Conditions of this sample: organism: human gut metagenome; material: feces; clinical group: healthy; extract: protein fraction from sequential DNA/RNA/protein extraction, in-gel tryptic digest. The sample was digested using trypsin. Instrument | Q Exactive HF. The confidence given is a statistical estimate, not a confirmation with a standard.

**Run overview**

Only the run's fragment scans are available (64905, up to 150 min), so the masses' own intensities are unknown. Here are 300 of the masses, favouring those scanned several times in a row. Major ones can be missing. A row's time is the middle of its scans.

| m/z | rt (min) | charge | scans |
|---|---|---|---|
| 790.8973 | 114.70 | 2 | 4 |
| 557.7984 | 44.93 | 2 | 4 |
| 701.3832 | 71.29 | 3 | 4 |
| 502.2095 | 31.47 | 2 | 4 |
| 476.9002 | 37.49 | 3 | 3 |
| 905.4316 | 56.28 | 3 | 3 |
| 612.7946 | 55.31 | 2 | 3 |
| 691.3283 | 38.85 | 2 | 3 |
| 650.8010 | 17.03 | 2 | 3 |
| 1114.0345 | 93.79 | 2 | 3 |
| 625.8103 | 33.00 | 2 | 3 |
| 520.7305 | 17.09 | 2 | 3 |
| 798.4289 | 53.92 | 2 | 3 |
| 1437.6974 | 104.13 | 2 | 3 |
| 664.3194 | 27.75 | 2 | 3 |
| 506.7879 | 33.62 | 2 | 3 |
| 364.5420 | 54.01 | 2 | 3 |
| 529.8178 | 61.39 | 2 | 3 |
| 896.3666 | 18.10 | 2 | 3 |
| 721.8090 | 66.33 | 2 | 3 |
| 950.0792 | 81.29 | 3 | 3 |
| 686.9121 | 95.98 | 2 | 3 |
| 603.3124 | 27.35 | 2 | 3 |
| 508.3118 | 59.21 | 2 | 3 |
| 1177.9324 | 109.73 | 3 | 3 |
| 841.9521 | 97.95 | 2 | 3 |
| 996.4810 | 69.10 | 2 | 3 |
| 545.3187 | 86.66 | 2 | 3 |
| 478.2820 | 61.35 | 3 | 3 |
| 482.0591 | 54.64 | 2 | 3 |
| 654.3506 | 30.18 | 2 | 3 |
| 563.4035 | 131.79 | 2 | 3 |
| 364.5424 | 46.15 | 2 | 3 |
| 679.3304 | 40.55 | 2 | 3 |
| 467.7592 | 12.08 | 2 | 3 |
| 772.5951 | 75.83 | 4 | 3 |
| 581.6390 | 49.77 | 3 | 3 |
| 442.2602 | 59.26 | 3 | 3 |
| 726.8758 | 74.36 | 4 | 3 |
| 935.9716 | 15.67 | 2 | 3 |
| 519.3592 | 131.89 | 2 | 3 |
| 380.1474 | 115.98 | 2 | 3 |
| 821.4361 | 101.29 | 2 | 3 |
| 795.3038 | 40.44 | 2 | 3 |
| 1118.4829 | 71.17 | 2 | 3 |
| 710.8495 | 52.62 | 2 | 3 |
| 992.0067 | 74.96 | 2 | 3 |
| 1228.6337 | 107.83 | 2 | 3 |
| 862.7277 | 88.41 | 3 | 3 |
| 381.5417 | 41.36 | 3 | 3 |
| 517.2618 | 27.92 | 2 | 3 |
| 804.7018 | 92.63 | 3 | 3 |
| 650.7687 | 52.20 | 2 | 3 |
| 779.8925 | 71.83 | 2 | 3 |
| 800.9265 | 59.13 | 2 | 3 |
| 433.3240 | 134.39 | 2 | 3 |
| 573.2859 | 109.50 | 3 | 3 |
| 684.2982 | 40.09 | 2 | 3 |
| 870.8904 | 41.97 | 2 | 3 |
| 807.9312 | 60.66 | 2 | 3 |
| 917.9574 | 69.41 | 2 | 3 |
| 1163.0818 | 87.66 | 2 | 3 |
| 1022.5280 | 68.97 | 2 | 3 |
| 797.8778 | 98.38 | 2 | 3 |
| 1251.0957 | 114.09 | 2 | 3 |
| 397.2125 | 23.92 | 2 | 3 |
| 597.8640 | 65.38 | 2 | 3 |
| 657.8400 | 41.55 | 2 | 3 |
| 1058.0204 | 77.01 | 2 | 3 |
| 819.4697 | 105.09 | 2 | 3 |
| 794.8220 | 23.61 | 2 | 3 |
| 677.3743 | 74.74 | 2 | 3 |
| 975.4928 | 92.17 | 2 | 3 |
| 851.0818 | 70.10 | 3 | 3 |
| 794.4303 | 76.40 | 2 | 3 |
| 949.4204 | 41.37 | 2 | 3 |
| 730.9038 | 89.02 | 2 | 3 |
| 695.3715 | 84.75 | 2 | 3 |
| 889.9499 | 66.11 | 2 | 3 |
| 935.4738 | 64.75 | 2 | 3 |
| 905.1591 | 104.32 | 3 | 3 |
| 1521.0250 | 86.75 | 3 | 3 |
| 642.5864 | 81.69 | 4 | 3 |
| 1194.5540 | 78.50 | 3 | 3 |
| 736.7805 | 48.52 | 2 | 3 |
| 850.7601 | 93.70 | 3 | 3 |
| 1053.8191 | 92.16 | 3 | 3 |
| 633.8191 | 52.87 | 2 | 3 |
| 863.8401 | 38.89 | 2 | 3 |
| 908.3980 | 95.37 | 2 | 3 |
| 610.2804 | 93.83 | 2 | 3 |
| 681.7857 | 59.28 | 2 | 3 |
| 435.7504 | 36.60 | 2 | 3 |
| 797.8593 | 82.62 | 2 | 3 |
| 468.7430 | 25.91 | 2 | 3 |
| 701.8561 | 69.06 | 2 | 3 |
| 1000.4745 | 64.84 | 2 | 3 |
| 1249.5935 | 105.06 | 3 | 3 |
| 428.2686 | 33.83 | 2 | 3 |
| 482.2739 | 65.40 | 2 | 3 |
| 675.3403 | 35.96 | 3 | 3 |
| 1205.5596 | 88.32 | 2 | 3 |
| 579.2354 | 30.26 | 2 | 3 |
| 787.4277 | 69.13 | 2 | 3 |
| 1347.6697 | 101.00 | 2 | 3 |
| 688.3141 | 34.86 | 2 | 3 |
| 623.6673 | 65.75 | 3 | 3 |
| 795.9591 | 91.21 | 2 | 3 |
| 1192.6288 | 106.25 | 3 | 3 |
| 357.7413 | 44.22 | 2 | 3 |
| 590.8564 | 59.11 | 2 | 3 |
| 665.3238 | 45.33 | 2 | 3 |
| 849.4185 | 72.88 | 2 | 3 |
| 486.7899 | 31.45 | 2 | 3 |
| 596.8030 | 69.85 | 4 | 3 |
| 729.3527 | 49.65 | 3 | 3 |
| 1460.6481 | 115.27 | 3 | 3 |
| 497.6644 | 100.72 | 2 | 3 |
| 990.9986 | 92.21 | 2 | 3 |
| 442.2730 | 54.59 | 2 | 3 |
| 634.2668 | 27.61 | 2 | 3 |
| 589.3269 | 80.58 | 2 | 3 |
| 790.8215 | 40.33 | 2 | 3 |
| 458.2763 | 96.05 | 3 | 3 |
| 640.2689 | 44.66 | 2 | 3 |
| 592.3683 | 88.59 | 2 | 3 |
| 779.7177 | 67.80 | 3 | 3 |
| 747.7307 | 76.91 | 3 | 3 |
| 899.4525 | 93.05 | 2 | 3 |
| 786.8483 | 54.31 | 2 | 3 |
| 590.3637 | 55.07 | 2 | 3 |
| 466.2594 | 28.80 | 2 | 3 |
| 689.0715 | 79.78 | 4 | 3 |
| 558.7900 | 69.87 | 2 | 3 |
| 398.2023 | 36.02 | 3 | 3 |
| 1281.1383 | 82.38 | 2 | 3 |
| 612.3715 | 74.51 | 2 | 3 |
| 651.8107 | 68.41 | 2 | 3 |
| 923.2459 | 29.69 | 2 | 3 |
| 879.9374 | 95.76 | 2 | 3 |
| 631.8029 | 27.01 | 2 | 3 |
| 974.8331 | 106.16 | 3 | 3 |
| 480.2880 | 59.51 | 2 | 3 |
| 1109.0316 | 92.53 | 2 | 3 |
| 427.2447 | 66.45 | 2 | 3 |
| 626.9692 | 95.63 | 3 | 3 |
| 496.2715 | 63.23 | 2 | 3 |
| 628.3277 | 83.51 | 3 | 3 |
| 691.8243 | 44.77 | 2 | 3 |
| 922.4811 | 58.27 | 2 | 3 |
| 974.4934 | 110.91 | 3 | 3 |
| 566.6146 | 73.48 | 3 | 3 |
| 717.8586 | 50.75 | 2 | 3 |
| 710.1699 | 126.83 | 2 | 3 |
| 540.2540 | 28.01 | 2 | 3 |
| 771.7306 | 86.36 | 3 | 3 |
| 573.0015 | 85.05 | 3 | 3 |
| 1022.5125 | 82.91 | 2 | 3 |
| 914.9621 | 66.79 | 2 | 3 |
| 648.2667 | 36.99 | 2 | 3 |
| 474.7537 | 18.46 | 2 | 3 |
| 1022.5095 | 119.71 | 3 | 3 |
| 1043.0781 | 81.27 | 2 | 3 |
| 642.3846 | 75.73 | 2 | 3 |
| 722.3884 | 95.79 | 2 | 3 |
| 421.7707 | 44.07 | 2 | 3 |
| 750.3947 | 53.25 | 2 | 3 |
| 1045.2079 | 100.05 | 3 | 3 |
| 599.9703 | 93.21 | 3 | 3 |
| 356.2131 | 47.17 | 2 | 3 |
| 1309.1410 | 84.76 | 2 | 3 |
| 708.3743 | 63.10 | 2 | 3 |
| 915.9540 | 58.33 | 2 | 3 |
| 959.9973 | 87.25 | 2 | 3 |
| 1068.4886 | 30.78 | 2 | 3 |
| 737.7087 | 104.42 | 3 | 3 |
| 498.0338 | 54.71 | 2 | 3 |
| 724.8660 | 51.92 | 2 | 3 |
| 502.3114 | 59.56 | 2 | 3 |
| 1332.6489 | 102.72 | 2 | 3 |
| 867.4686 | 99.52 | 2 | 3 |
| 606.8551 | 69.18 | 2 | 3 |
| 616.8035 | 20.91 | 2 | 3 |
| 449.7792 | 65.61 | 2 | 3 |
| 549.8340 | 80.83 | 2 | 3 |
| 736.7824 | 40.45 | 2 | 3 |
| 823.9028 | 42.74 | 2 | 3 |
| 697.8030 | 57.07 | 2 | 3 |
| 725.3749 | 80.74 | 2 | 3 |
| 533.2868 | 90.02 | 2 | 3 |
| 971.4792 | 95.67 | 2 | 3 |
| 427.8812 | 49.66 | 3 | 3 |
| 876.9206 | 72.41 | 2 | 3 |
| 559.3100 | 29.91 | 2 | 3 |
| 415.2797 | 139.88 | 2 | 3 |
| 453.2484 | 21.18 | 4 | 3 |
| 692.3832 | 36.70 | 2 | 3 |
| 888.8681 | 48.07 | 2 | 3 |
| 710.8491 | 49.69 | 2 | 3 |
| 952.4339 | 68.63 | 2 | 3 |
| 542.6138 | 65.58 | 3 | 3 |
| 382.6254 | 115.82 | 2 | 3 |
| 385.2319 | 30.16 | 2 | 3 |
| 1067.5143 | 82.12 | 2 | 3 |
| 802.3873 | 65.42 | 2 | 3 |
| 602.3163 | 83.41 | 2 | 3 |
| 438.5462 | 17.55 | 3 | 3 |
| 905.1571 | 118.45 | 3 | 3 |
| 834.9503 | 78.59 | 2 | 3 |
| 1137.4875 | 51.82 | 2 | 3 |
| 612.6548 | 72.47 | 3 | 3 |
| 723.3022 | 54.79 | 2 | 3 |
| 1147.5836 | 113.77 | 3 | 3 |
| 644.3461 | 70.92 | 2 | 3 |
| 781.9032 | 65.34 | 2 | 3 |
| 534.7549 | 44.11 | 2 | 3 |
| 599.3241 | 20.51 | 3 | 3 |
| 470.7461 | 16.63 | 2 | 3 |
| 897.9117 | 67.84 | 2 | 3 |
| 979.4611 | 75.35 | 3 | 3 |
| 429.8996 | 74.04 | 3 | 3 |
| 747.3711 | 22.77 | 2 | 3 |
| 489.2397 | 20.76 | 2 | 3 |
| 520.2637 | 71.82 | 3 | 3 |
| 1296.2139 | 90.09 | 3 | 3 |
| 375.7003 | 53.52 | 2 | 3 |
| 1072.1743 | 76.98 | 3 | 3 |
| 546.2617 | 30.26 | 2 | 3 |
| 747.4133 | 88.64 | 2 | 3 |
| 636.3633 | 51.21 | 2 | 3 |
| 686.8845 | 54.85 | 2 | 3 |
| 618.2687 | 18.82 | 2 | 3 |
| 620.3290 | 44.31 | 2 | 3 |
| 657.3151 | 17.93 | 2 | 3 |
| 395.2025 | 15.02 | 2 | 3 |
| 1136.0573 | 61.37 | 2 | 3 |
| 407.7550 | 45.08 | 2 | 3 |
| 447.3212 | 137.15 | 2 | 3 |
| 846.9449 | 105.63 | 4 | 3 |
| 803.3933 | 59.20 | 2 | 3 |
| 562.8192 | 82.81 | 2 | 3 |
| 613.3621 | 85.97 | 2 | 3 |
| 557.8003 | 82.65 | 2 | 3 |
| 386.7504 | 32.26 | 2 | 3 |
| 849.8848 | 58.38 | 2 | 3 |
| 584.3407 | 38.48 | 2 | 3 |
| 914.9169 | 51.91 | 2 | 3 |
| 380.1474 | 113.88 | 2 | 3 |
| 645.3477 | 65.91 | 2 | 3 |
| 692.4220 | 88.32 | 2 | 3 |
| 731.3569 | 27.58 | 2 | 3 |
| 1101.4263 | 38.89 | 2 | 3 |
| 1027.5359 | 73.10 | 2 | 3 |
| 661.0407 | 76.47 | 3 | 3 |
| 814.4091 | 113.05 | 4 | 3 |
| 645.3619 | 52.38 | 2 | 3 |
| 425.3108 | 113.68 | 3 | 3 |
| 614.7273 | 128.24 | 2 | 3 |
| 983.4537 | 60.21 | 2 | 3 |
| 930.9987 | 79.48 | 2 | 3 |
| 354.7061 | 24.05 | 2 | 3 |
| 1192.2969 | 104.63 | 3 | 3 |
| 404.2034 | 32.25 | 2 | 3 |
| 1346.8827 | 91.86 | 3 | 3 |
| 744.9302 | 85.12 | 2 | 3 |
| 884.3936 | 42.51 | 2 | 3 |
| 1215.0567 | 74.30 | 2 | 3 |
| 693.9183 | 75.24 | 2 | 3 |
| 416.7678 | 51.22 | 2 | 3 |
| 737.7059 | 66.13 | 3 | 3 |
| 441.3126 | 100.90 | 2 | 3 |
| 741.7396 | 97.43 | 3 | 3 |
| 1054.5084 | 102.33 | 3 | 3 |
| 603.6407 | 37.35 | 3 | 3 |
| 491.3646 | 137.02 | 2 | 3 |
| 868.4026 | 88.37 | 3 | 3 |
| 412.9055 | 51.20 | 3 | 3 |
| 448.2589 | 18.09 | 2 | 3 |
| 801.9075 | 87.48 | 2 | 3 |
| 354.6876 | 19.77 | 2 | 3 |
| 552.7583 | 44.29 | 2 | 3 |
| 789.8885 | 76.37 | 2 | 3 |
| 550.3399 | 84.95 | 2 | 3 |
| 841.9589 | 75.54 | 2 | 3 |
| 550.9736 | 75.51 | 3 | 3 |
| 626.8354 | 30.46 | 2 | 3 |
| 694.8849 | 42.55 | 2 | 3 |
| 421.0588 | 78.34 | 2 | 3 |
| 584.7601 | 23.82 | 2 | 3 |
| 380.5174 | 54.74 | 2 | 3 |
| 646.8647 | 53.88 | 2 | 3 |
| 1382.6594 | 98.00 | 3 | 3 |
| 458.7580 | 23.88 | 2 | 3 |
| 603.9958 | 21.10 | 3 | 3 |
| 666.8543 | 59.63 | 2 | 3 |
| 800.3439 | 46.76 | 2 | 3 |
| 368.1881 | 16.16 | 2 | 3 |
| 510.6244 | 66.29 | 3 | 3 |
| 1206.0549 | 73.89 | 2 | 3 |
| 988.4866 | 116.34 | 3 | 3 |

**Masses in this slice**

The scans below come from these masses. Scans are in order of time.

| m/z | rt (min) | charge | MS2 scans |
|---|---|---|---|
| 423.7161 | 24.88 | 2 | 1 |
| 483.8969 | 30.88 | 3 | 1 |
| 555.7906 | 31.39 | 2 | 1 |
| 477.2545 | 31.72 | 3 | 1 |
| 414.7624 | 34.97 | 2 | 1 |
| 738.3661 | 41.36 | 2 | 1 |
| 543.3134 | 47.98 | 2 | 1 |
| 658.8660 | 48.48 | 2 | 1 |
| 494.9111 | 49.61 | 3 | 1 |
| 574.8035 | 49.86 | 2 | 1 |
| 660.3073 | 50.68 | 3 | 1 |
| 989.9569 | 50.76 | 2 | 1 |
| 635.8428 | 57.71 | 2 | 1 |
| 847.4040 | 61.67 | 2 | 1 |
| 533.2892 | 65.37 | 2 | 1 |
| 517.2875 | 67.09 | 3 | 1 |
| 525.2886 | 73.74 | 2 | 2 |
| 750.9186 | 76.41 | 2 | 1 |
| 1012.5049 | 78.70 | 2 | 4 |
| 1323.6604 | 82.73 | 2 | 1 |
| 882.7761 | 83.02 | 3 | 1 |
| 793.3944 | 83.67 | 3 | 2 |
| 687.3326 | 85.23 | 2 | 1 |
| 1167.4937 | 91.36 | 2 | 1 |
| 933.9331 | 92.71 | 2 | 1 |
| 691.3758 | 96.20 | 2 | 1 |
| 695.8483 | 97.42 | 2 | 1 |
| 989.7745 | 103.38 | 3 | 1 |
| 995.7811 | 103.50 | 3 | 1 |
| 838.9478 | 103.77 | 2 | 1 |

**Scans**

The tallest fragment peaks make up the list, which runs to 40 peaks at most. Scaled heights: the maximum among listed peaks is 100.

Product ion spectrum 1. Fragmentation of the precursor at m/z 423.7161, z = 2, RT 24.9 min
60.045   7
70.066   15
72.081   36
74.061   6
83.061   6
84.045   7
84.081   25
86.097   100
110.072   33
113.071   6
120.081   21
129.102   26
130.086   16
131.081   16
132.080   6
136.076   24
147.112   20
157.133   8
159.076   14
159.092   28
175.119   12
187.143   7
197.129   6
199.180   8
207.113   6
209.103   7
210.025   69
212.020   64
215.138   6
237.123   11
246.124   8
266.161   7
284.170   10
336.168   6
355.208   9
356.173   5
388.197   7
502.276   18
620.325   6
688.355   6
Leading candidate: ASWFAHK (confidence 0.99)
Annotated peaks: 147.112 y1, 284.170 y2, 355.208 y3, 502.276 y4, 688.355 y5, 388.197 y6++, 159.076 b2, 129.102 y1-H2O, 130.086 y1-NH3, 266.161 y2-H2O, 336.168 y5-NH3++, 131.081 a2, 356.173 int(FAH), 60.045 imm(S), 84.081 imm(K-NH3), 110.072 imm(H), 120.081 imm(F), 159.092 imm(W)

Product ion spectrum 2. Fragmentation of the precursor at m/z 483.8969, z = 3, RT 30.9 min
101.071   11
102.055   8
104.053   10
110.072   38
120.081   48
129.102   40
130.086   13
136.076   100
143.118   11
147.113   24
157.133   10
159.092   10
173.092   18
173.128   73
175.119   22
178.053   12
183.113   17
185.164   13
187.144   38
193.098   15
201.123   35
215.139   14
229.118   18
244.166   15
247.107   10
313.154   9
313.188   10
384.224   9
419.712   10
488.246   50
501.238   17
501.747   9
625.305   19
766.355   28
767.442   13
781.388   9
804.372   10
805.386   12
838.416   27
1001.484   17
Leading candidate: LDGYYGGVHPSER (confidence 0.99)
Annotated peaks: 175.119 y1, 488.246 y4, 625.305 y5, 313.154 y5++, 781.388 y7, 838.416 y8, 419.712 y8++, 1001.484 y9, 501.238 y9++, 229.118 b2, 201.123 a2, 102.055 imm(E), 110.072 imm(H), 136.076 imm(Y)

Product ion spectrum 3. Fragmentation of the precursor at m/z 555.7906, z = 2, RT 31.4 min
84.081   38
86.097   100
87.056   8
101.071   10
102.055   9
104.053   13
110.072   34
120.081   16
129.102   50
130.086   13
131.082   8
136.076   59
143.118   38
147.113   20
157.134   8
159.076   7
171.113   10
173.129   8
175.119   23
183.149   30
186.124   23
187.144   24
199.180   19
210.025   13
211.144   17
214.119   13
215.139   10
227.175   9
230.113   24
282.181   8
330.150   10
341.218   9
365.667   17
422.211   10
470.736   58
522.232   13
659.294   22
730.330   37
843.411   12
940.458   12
Leading candidate: GIPLAHEMSR (confidence 0.99)
Annotated peaks: 175.119 y1, 522.232 y4, 659.294 y5, 330.150 y5++, 730.330 y6, 365.667 y6++, 843.411 y7, 422.211 y7++, 940.458 y8, 470.736 y8++, 171.113 b2, 143.118 a2, 183.149 int(IP-CO), 211.144 int(IP), 282.181 int(PLA), 86.097 imm(L/I), 102.055 imm(E), 104.053 imm(M), 110.072 imm(H)

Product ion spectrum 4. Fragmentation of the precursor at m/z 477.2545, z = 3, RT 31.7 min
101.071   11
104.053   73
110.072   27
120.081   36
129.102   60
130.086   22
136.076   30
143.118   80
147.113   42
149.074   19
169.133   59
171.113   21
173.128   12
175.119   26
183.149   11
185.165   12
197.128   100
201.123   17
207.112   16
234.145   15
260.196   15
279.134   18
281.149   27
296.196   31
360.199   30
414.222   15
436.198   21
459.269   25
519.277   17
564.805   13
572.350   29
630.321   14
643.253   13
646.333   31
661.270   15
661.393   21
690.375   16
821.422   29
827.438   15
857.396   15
Leading candidate: KILGDEQPITC(+57.02)R (confidence 0.90)
Annotated peaks: 175.119 y1, 436.198 y3, 646.333 y5, 169.133 b3-H2O++, 101.071 imm(Q)

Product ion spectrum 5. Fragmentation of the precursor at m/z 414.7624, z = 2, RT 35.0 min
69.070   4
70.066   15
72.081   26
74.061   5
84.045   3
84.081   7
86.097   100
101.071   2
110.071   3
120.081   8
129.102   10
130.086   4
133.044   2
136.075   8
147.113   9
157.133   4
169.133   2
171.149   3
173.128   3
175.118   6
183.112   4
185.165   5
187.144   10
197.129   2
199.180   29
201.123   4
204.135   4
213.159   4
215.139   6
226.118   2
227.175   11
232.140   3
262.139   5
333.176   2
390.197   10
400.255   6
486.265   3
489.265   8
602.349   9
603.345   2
Leading candidate: IIIVGADK (confidence 0.98)
Annotated peaks: 147.113 y1, 262.139 y2, 333.176 y3, 390.197 y4, 489.265 y5, 602.349 y6, 227.175 b2, 129.102 y1-H2O, 130.086 y1-NH3, 199.180 a2, 185.165 int(IV-CO), 213.159 int(IV), 72.081 imm(V), 84.081 imm(K-NH3), 86.097 imm(L/I)

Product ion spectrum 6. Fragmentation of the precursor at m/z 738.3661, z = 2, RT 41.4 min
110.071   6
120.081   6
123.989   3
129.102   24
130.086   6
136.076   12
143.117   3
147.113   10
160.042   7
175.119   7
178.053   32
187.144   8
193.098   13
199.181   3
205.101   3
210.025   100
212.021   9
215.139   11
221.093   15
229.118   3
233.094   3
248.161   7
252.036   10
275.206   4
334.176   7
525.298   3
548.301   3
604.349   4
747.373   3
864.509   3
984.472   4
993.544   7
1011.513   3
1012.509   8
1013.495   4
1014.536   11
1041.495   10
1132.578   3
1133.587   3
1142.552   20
Leading candidate: GYITGSGWESYKK (confidence 0.90)
Annotated peaks: 147.113 y1, 275.206 y2, 525.298 y4, 984.472 y8, 1041.495 y9, 1142.552 y10, 221.093 b2, 334.176 b3, 129.102 y1-H2O, 130.086 y1-NH3, 193.098 a2, 136.076 imm(Y)

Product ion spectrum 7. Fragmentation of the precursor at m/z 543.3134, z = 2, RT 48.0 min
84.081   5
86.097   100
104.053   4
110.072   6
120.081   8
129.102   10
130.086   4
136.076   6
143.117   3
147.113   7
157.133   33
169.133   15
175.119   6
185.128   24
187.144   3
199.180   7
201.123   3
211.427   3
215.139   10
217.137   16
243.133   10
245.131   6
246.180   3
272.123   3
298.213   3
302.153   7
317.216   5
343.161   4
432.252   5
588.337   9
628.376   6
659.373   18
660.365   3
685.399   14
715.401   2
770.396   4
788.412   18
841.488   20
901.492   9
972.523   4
Leading candidate: ALIEAGVDAVK (confidence 0.99)
Annotated peaks: 147.113 y1, 246.180 y2, 317.216 y3, 432.252 y4, 588.337 y6, 659.373 y7, 788.412 y8, 901.492 y9, 185.128 b2, 298.213 b3, 129.102 y1-H2O, 130.086 y1-NH3, 770.396 y8-H2O, 157.133 a2, 215.139 int(IE-CO), 243.133 int(IE), 272.123 int(GVD), 343.161 int(AGVD), 84.081 imm(K-NH3), 86.097 imm(L/I)

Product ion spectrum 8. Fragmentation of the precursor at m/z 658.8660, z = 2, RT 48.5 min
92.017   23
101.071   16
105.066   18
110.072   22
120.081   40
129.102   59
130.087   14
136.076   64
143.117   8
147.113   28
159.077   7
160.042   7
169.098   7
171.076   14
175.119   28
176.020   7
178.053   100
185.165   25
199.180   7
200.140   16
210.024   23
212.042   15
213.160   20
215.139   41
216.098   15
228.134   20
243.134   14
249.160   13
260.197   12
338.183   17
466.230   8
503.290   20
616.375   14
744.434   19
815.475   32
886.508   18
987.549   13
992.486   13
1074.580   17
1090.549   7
Leading candidate: ELSTAAQLAAVSR (confidence 0.90)
Annotated peaks: 175.119 y1, 503.290 y5, 616.375 y6, 744.434 y7, 815.475 y8, 886.508 y9, 987.549 y10, 1074.580 y11, 243.134 b2, 215.139 a2, 101.071 imm(Q)

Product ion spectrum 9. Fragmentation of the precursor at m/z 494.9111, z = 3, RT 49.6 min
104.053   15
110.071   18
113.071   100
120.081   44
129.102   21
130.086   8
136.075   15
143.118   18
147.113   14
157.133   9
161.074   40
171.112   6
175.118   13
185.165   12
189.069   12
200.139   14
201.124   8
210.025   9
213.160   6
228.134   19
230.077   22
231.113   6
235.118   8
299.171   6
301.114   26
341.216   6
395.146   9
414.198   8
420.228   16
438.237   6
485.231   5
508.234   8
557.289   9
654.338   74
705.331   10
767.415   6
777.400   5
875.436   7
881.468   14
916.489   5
Leading candidate: GMNDALNIPHC(+57.02)IK (confidence 0.99)
Annotated peaks: 147.113 y1, 420.228 y3, 557.289 y4, 654.338 y5, 767.415 y6, 881.468 y7, 189.069 b2, 129.102 y1-H2O, 130.086 y1-NH3, 161.074 a2, 299.171 int(ALN), 301.114 int(NDA), 341.216 int(LNI), 414.198 int(NDAL), 508.234 int(IPHC(+57.02)), 104.053 imm(M), 110.071 imm(H)

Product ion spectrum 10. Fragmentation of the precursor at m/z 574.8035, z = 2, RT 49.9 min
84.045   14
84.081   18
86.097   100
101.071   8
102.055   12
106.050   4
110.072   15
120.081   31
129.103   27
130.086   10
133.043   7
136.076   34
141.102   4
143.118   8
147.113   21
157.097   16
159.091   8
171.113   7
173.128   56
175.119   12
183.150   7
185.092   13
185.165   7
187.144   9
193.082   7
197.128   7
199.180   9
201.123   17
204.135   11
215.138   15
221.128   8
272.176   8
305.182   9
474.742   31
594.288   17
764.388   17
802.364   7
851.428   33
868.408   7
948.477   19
Leading candidate: SIPSGIFQGDK (confidence 0.99)
Annotated peaks: 147.113 y1, 594.288 y5, 764.388 y7, 851.428 y8, 948.477 y9, 474.742 y9++, 201.123 b2, 129.103 y1-H2O, 130.086 y1-NH3, 173.128 a2, 143.118 int(GI-CO), 157.097 int(PS-CO), 171.113 int(GI), 185.092 int(PS), 84.045 imm(Q-NH3), 84.081 imm(K-NH3), 86.097 imm(L/I), 101.071 imm(Q), 120.081 imm(F)

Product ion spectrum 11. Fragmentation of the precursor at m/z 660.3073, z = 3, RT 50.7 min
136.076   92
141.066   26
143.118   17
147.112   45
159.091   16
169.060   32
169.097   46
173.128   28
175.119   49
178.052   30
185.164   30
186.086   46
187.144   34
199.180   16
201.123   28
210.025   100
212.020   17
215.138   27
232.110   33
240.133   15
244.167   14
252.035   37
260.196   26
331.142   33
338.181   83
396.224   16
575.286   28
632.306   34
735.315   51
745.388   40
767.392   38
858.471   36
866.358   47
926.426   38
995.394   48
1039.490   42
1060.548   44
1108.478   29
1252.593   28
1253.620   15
Leading candidate: AANAGGVATSALEMC(+57.02)QNSAR (confidence 0.90)
Annotated peaks: 175.119 y1, 575.286 y5, 735.315 y6, 866.358 y7, 995.394 y8, 1108.478 y9

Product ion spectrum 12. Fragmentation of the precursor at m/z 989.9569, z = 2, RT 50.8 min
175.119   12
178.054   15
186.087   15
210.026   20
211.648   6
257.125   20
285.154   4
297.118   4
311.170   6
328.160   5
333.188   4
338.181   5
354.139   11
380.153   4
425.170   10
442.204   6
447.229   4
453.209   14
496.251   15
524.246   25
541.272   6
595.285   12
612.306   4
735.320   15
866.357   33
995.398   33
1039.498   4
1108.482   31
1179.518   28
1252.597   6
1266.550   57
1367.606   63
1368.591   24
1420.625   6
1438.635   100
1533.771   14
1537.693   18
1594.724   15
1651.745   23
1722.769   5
The same neutral mass as scan 11, at another charge and at about the same time. Shared peaks include scan 11's y1, y6, y7, y8 and y9.
Leading candidate: AANAGGVATSALEMC(+57.02)QNSAR (confidence 0.99)
Annotated peaks: 175.119 y1, 333.188 y3, 447.229 y4, 735.320 y6, 866.357 y7, 995.398 y8, 1108.482 y9, 1179.518 y10, 1266.550 y11, 1367.606 y12, 1438.635 y13, 1537.693 y14, 1594.724 y15, 1651.745 y16, 1722.769 y17, 257.125 b3, 328.160 b4, 442.204 b6, 541.272 b7, 612.306 b8, 1420.625 y13-H2O, 524.246 b7-NH3, 595.285 b8-NH3, 186.087 int(AN), 285.154 int(AGGV)

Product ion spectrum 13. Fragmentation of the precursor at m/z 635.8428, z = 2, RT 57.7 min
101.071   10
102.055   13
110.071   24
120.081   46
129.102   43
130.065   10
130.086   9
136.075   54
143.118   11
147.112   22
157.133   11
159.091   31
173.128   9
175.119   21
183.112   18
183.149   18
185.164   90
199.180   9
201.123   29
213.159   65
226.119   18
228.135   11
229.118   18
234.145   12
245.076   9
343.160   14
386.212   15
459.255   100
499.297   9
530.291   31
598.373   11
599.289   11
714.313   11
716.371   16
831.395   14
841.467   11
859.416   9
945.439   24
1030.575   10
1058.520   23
Leading candidate: LVLNDWAPQSK (confidence 0.99)
Annotated peaks: 147.112 y1, 234.145 y2, 459.255 y4, 530.291 y5, 716.371 y6, 831.395 y7, 945.439 y8, 1058.520 y9, 213.159 b2, 129.102 y1-H2O, 130.086 y1-NH3, 185.164 a2, 226.119 int(PQ), 228.135 int(LN), 343.160 int(LND), 101.071 imm(Q), 159.091 imm(W)

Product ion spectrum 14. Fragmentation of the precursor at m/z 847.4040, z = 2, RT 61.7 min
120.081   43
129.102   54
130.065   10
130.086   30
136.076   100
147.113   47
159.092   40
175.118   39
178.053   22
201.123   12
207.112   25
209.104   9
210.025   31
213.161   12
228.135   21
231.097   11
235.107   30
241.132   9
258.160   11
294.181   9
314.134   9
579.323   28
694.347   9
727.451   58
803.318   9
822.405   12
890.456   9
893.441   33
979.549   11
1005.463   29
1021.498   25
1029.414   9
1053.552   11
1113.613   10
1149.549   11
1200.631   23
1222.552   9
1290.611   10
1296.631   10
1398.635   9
Leading candidate: AYYFQQAQN(+0.98)GLYAR (confidence 0.99)
Annotated peaks: 175.118 y1, 579.323 y5, 694.347 y6, 822.405 y7, 893.441 y8, 1021.498 y9, 1149.549 y10, 1296.631 y11, 235.107 b2, 207.112 a2, 120.081 imm(F), 136.076 imm(Y)

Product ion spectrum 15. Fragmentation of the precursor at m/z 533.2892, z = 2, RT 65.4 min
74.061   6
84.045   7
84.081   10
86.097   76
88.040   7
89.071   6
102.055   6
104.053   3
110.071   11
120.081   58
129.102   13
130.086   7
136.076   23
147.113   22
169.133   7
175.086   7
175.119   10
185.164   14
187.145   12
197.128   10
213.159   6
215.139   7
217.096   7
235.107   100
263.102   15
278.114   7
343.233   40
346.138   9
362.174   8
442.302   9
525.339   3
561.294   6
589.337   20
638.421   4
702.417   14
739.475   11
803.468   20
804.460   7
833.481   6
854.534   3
Leading candidate: DFTIM(+15.99)VPVK (confidence 0.90)
Annotated peaks: 147.113 y1, 343.233 y3, 442.302 y4, 589.337 y5, 702.417 y6, 803.468 y7, 263.102 b2, 129.102 y1-H2O, 130.086 y1-NH3, 525.339 y5-CH4SO, 638.421 y6-CH4SO, 739.475 y7-CH4SO, 346.138 b3-H2O, 88.040 a1, 235.107 a2, 169.133 int(VP-CO), 187.145 int(TI-CO), 197.128 int(VP), 215.139 int(TI), 362.174 int(TIM(+15.99)), 74.061 imm(T), 84.081 imm(K-NH3), 86.097 imm(L/I), 104.053 imm(M), 120.081 imm(F)

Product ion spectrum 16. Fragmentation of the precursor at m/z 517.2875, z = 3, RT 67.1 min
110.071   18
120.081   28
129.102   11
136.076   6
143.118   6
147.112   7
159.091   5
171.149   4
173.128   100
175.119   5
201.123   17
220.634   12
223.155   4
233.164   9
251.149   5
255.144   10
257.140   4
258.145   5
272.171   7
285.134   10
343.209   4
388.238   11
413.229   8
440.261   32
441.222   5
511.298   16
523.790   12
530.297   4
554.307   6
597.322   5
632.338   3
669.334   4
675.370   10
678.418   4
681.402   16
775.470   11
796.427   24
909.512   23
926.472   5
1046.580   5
Leading candidate: SLGVFHLDGIAPAPR (confidence 0.99)
Annotated peaks: 175.119 y1, 272.171 y2, 343.209 y3, 440.261 y4, 220.634 y4++, 511.298 y5, 681.402 y7, 796.427 y8, 909.512 y9, 1046.580 y10, 523.790 y10++, 597.322 y11++, 675.370 y13++, 201.123 b2, 258.145 b3, 926.472 b9, 255.144 y2-NH3, 173.128 a2, 223.155 int(HL-CO), 251.149 int(HL), 257.140 int(FH-CO), 285.134 int(FH), 441.222 int(GVFH), 110.071 imm(H), 120.081 imm(F)

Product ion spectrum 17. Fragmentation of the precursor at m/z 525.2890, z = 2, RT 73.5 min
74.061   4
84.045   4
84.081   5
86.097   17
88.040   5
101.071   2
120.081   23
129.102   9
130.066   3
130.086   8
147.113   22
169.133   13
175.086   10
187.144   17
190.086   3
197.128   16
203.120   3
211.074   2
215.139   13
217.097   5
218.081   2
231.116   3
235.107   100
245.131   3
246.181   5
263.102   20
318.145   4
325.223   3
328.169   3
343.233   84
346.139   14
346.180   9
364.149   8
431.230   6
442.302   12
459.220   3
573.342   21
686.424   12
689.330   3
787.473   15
Against scan 15, the neutral mass is about 16.00 Da lighter. Shared peaks include scan 15's b2, y1, y3 and y4. Moved by the same mass: scan 15's y5 to 573.342, y6 to 686.424, y7 to 787.473.
Leading candidate: DFTIMVPVK (confidence 0.99)
Annotated peaks: 147.113 y1, 246.181 y2, 343.233 y3, 442.302 y4, 573.342 y5, 686.424 y6, 787.473 y7, 263.102 b2, 364.149 b3, 129.102 y1-H2O, 130.086 y1-NH3, 325.223 y3-H2O, 346.139 b3-H2O, 459.220 b4-H2O, 689.330 b6-H2O, 88.040 a1, 235.107 a2, 169.133 int(VP-CO), 187.144 int(TI-CO), 197.128 int(VP), 203.120 int(MV-CO), 215.139 int(TI), 231.116 int(MV), 245.131 int(IM), 328.169 int(MVP), 346.180 int(TIM), 74.061 imm(T), 84.081 imm(K-NH3), 86.097 imm(L/I), 120.081 imm(F)

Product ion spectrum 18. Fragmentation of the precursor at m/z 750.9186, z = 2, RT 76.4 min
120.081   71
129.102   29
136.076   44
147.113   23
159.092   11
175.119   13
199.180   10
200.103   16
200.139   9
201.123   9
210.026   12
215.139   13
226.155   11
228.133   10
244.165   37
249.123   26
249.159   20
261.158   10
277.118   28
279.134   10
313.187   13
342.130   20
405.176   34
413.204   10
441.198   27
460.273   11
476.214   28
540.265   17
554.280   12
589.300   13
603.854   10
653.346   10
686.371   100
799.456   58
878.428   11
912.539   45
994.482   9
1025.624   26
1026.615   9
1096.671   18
Leading candidate: FEQALILPEDVVK (confidence 0.99)
Annotated peaks: 147.113 y1, 460.273 y4, 686.371 y6, 799.456 y7, 912.539 y8, 1025.624 y9, 277.118 b2, 405.176 b3, 476.214 b4, 589.300 b5, 129.102 y1-H2O, 603.854 y11-H2O++, 249.123 a2, 200.103 int(QA), 313.187 int(QAL), 342.130 int(PED), 441.198 int(PEDV), 540.265 int(PEDVV), 120.081 imm(F)

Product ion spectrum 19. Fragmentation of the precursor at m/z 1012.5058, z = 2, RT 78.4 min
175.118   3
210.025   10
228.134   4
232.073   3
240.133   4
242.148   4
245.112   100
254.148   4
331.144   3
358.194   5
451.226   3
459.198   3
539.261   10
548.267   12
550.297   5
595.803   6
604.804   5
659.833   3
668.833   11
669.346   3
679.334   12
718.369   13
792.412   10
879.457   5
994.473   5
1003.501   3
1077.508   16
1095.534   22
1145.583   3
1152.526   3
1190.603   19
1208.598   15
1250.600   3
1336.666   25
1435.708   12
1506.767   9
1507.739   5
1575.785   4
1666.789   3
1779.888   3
Leading candidate: LAEHVELSDTIQVAC(+57.02)LPE (confidence 0.99)
Annotated peaks: 245.112 y2, 358.194 y3, 451.226 b4, 550.297 b5, 679.334 b6, 792.412 b7, 879.457 b8, 994.473 b9, 1095.534 b10, 548.267 b10++, 1208.598 b11, 604.804 b11++, 1336.666 b12, 668.833 b12++, 1435.708 b13, 718.369 b13++, 1506.767 b14, 1666.789 b15, 1779.888 b16, 1077.508 b10-H2O, 539.261 b10-H2O++, 1190.603 b11-H2O, 595.803 b11-H2O++, 659.833 b12-H2O++, 1003.501 precursor-H2O++, 228.134 int(QV), 232.073 int(AC(+57.02)), 242.148 int(IQ), 459.198 int(QVAC(+57.02))

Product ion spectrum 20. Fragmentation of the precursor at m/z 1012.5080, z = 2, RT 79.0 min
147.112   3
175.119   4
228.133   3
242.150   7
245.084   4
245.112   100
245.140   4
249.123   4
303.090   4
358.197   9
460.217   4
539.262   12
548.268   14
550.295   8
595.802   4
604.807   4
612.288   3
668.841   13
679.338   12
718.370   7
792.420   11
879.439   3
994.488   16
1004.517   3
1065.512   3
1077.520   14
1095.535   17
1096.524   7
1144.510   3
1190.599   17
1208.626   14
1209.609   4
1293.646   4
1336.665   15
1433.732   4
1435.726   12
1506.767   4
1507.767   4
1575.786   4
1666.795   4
The same precursor as scan 19. The peaks in common include scan 19's b12, b12++, b13, b13++, b14, b15, y2 and y3.
Leading candidate: LAEHVELSDTIQVAC(+57.02)LPE (confidence 0.99)
Annotated peaks: 245.112 y2, 358.197 y3, 550.295 b5, 679.338 b6, 792.420 b7, 879.439 b8, 994.488 b9, 1095.535 b10, 548.268 b10++, 1208.626 b11, 604.807 b11++, 1336.665 b12, 668.841 b12++, 1435.726 b13, 718.370 b13++, 1506.767 b14, 1666.795 b15, 1077.520 b10-H2O, 539.262 b10-H2O++, 1190.599 b11-H2O, 595.802 b11-H2O++, 228.133 int(QV), 242.150 int(IQ), 1507.767 b14 iso1

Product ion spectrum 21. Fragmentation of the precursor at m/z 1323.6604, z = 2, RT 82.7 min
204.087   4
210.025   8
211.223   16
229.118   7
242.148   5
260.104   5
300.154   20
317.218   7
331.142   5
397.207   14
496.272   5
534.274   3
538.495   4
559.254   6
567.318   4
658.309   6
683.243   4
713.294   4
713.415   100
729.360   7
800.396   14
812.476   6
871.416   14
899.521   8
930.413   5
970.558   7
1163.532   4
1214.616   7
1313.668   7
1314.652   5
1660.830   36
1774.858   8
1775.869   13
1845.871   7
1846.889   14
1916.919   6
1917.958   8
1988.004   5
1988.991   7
Leading candidate: DIAMQVAAAN(+0.98)PSYVDEASVPAEVVAK (confidence 0.80) / DIAMQVAAANPSYVDEASVPAEVVAK with an M+1 precursor (confidence 0.10)
A deamidated peptide is hard to tell from a heavier isotope of the unmodified one.
Annotated peaks for the leading candidate: 317.218 y3, 713.415 y7, 812.476 y8, 899.521 y9, 970.558 y10, 1214.616 y12, 1660.830 y16, 1775.869 y17, 1846.889 y18, 1917.958 y19, 1988.991 y20, 229.118 b2, 300.154 b3, 559.254 b5, 729.360 b7, 800.396 b8, 1314.652 precursor-H2O++, 242.148 int(VAA), 260.104 int(MQ), 331.142 int(AMQ), 397.207 int(VPAE), 496.272 int(PAEVV)

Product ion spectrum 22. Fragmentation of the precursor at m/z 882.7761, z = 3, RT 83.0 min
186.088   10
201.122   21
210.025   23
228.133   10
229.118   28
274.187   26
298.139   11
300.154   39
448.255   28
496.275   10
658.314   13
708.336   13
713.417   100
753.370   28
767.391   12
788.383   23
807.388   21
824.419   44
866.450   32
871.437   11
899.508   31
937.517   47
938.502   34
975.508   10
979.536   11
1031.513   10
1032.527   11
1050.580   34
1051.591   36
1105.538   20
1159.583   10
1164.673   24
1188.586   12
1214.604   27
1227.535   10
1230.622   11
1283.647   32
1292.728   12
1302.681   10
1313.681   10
Leading candidate: DIAMQVAAANPSYVDEASVPAEVVAK with an M+1 precursor (confidence 0.85)
Annotated peaks: 713.417 y7, 899.508 y9, 1214.604 y12, 1313.681 y13, 229.118 b2, 300.154 b3, 658.314 b6, 871.437 b9, 201.122 a2, 298.139 int(PAE), 496.275 int(PAEVV)

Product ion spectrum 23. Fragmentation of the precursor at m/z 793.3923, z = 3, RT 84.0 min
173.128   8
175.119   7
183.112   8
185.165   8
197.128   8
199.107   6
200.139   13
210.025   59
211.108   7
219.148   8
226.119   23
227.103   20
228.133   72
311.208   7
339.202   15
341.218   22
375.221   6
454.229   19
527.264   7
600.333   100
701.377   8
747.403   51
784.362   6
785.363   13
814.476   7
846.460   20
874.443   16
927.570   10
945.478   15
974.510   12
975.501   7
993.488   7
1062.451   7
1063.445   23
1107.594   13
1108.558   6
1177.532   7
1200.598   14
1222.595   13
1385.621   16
Leading candidate: INLIGEHTDYN(+0.98)GGFVFPGAIDK (confidence 0.85)
Annotated peaks: 375.221 y3, 600.333 y6, 747.403 y7, 846.460 y8, 1107.594 y11, 1222.595 y12, 228.133 b2, 341.218 b3, 993.488 b9, 1385.621 b13, 211.108 b2-NH3, 975.501 b9-H2O, 200.139 a2, 226.119 int(PGA), 339.202 int(PGAI), 454.229 int(PGAID)

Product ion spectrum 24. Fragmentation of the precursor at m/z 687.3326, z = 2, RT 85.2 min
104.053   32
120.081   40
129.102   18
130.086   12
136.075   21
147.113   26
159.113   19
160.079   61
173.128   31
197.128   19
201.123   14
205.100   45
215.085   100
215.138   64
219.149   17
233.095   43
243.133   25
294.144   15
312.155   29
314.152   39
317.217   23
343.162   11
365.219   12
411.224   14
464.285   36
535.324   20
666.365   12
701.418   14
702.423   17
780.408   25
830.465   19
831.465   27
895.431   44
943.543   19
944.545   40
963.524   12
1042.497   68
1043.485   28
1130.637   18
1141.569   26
Leading candidate: MTVFDNMAFGLK (confidence 0.99)
Annotated peaks: 147.113 y1, 317.217 y3, 464.285 y4, 535.324 y5, 666.365 y6, 780.408 y7, 895.431 y8, 1042.497 y9, 1141.569 y10, 233.095 b2, 129.102 y1-H2O, 130.086 y1-NH3, 215.085 b2-H2O, 314.152 b3-H2O, 205.100 a2, 173.128 int(TV-CO), 201.123 int(TV), 104.053 imm(M), 120.081 imm(F)

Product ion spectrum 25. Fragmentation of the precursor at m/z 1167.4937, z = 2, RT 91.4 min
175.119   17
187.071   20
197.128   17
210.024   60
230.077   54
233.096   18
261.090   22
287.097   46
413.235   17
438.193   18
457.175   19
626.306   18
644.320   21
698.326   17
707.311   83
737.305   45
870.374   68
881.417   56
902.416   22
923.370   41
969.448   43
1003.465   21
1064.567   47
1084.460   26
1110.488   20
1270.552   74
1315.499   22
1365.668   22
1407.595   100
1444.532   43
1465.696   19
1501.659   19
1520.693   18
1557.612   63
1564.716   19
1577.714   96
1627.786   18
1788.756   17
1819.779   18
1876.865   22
Leading candidate: EMVDAGETATYELWSDDWSK with an M+1 precursor (confidence 0.60)
Annotated peaks: 737.305 y6, 261.090 b2, 457.175 b4-H2O, 233.096 a2

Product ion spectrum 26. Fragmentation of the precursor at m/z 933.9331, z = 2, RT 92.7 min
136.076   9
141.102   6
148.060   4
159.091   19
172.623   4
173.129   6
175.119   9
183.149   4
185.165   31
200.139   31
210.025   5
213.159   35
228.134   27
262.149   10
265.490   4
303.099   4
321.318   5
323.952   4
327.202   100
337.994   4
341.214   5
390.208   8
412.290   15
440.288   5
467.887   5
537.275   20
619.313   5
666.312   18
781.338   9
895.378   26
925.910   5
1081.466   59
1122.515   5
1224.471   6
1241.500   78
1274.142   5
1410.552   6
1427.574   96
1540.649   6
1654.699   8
Leading candidate: VLNIWC(+57.02)WNDEFQSR (confidence 0.99)
Annotated peaks: 175.119 y1, 262.149 y2, 390.208 y3, 537.275 y4, 666.312 y5, 781.338 y6, 895.378 y7, 1081.466 y8, 1241.500 y9, 1427.574 y10, 1540.649 y11, 1654.699 y12, 213.159 b2, 327.202 b3, 440.288 b4, 1224.471 y9-NH3, 1410.552 y10-NH3, 185.165 a2, 412.290 a4, 200.139 int(LN-CO), 228.134 int(LN), 159.091 imm(W)

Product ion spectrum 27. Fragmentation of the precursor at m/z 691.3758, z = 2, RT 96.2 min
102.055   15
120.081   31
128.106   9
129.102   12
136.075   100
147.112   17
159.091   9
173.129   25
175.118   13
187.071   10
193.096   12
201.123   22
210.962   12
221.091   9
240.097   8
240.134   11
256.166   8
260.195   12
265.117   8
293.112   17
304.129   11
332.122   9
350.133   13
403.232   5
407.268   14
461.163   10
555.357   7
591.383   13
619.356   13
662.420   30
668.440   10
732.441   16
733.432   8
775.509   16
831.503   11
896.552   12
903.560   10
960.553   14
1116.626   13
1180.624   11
Leading candidate: EGYEQIAALFLK (confidence 0.90)
Annotated peaks: 147.112 y1, 260.195 y2, 407.268 y3, 591.383 y5, 662.420 y6, 775.509 y7, 903.560 y8, 187.071 b2, 350.133 b3, 129.102 y1-H2O, 332.122 b3-H2O, 461.163 b4-H2O, 102.055 a1, 193.096 int(GY-CO), 221.091 int(GY), 256.166 int(IAA), 265.117 int(YE-CO), 293.112 int(YE), 403.232 int(AALF), 120.081 imm(F), 136.075 imm(Y)

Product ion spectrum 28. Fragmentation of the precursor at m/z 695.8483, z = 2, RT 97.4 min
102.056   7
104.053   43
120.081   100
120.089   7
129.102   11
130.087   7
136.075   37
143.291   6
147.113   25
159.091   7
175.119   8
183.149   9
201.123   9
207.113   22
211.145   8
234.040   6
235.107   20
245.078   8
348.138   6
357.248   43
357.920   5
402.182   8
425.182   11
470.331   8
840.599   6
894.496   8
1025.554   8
Leading candidate: FSMMNYFLPLK (confidence 0.99)
Annotated peaks: 147.113 y1, 357.248 y3, 470.331 y4, 894.496 y7, 1025.554 y8, 235.107 b2, 129.102 y1-H2O, 130.087 y1-NH3, 348.138 b3-H2O, 207.113 a2, 183.149 int(LP-CO), 211.145 int(LP), 425.182 int(NYF), 104.053 imm(M), 120.081 imm(F), 136.075 imm(Y)

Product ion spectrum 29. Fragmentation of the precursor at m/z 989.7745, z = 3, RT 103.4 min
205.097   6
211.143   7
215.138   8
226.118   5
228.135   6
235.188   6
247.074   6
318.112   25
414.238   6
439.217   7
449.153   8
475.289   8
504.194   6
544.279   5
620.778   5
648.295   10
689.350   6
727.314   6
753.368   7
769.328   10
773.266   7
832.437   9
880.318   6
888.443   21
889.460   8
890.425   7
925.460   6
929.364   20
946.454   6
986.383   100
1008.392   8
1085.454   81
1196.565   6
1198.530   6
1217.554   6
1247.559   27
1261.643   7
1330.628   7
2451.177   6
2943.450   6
Leading candidate: AMDMMQTAQLLGFDTNIVGC(+57.02)TNDYEK with an M+1 precursor (confidence 0.85)
Annotated peaks: 439.217 y3, 769.328 y6, 929.364 y7, 986.383 y8, 1085.454 y9, 1198.530 y10, 318.112 b3, 449.153 b4, 1008.392 b9, 205.097 int(GF), 228.135 int(NI), 247.074 int(MD)

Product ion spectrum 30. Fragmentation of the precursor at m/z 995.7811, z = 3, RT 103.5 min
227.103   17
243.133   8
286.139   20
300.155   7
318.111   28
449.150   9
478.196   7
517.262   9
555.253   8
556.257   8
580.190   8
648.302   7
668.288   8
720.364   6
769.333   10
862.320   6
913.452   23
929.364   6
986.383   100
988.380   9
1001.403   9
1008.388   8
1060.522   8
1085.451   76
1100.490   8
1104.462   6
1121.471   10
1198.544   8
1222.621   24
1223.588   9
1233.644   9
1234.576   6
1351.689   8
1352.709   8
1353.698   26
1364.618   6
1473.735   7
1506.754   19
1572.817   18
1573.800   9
Leading candidate: AMDMM(+15.99)QTAQLLGFDTNIVGC(+57.02)TNDYEK with an M+3 precursor (confidence 0.80)
Annotated peaks: 668.288 y5, 769.333 y6, 929.364 y7, 986.383 y8, 1085.451 y9, 1198.544 y10, 318.111 b3, 449.150 b4

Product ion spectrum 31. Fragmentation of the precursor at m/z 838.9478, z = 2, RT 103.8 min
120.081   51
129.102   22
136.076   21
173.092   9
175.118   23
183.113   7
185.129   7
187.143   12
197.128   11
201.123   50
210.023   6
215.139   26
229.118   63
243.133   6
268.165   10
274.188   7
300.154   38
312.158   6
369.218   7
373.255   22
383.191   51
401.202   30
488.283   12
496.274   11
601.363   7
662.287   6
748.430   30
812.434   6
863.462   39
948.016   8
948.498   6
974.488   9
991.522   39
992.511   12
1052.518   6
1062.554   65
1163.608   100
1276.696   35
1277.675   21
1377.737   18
Leading candidate: DLATLTAQDFIDVVR (confidence 0.99)
Annotated peaks: 175.118 y1, 274.188 y2, 373.255 y3, 488.283 y4, 601.363 y5, 748.430 y6, 863.462 y7, 991.522 y8, 1062.554 y9, 1163.608 y10, 1276.696 y11, 1377.737 y12, 229.118 b2, 300.154 b3, 401.202 b4, 974.488 y8-NH3, 383.191 b4-H2O, 201.123 a2, 173.092 int(AT), 185.129 int(LA), 187.143 int(TL-CO), 197.128 int(TL-H2O), 215.139 int(TL), 120.081 imm(F)

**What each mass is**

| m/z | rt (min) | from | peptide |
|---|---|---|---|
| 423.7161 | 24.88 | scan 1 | ASWFAHK |
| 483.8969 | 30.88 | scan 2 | LDGYYGGVHPSER |
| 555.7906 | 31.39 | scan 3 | GIPLAHEMSR |
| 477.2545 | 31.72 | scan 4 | KILGDEQPITC(+57.02)R |
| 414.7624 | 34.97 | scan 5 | IIIVGADK |
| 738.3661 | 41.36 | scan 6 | GYITGSGWESYKK |
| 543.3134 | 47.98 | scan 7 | ALIEAGVDAVK |
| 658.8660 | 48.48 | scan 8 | ELSTAAQLAAVSR |
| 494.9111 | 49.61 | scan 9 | GMNDALNIPHC(+57.02)IK |
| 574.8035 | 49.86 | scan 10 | SIPSGIFQGDK |
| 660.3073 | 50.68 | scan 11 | AANAGGVATSALEMC(+57.02)QNSAR |
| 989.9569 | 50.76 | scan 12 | AANAGGVATSALEMC(+57.02)QNSAR |
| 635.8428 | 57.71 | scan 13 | LVLNDWAPQSK |
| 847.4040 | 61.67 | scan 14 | AYYFQQAQN(+0.98)GLYAR |
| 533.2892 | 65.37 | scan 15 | DFTIM(+15.99)VPVK |
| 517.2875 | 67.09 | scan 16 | SLGVFHLDGIAPAPR |
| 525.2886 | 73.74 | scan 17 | DFTIMVPVK |
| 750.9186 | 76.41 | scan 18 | FEQALILPEDVVK |
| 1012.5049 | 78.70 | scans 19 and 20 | LAEHVELSDTIQVAC(+57.02)LPE |
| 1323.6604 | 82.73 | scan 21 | DIAMQVAAAN(+0.98)PSYVDEASVPAEVVAK (uncertain) |
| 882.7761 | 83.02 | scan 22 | DIAMQVAAANPSYVDEASVPAEVVAK with an M+1 precursor |
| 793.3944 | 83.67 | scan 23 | INLIGEHTDYN(+0.98)GGFVFPGAIDK |
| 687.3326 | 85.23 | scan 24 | MTVFDNMAFGLK |
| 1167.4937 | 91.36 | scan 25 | EMVDAGETATYELWSDDWSK with an M+1 precursor (uncertain) |
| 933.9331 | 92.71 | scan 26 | VLNIWC(+57.02)WNDEFQSR |
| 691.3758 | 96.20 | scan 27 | EGYEQIAALFLK |
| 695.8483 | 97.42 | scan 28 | FSMMNYFLPLK |
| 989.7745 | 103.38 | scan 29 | AMDMMQTAQLLGFDTNIVGC(+57.02)TNDYEK with an M+1 precursor |
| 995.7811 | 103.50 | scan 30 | AMDMM(+15.99)QTAQLLGFDTNIVGC(+57.02)TNDYEK with an M+3 precursor (uncertain) |
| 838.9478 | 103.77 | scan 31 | DLATLTAQDFIDVVR |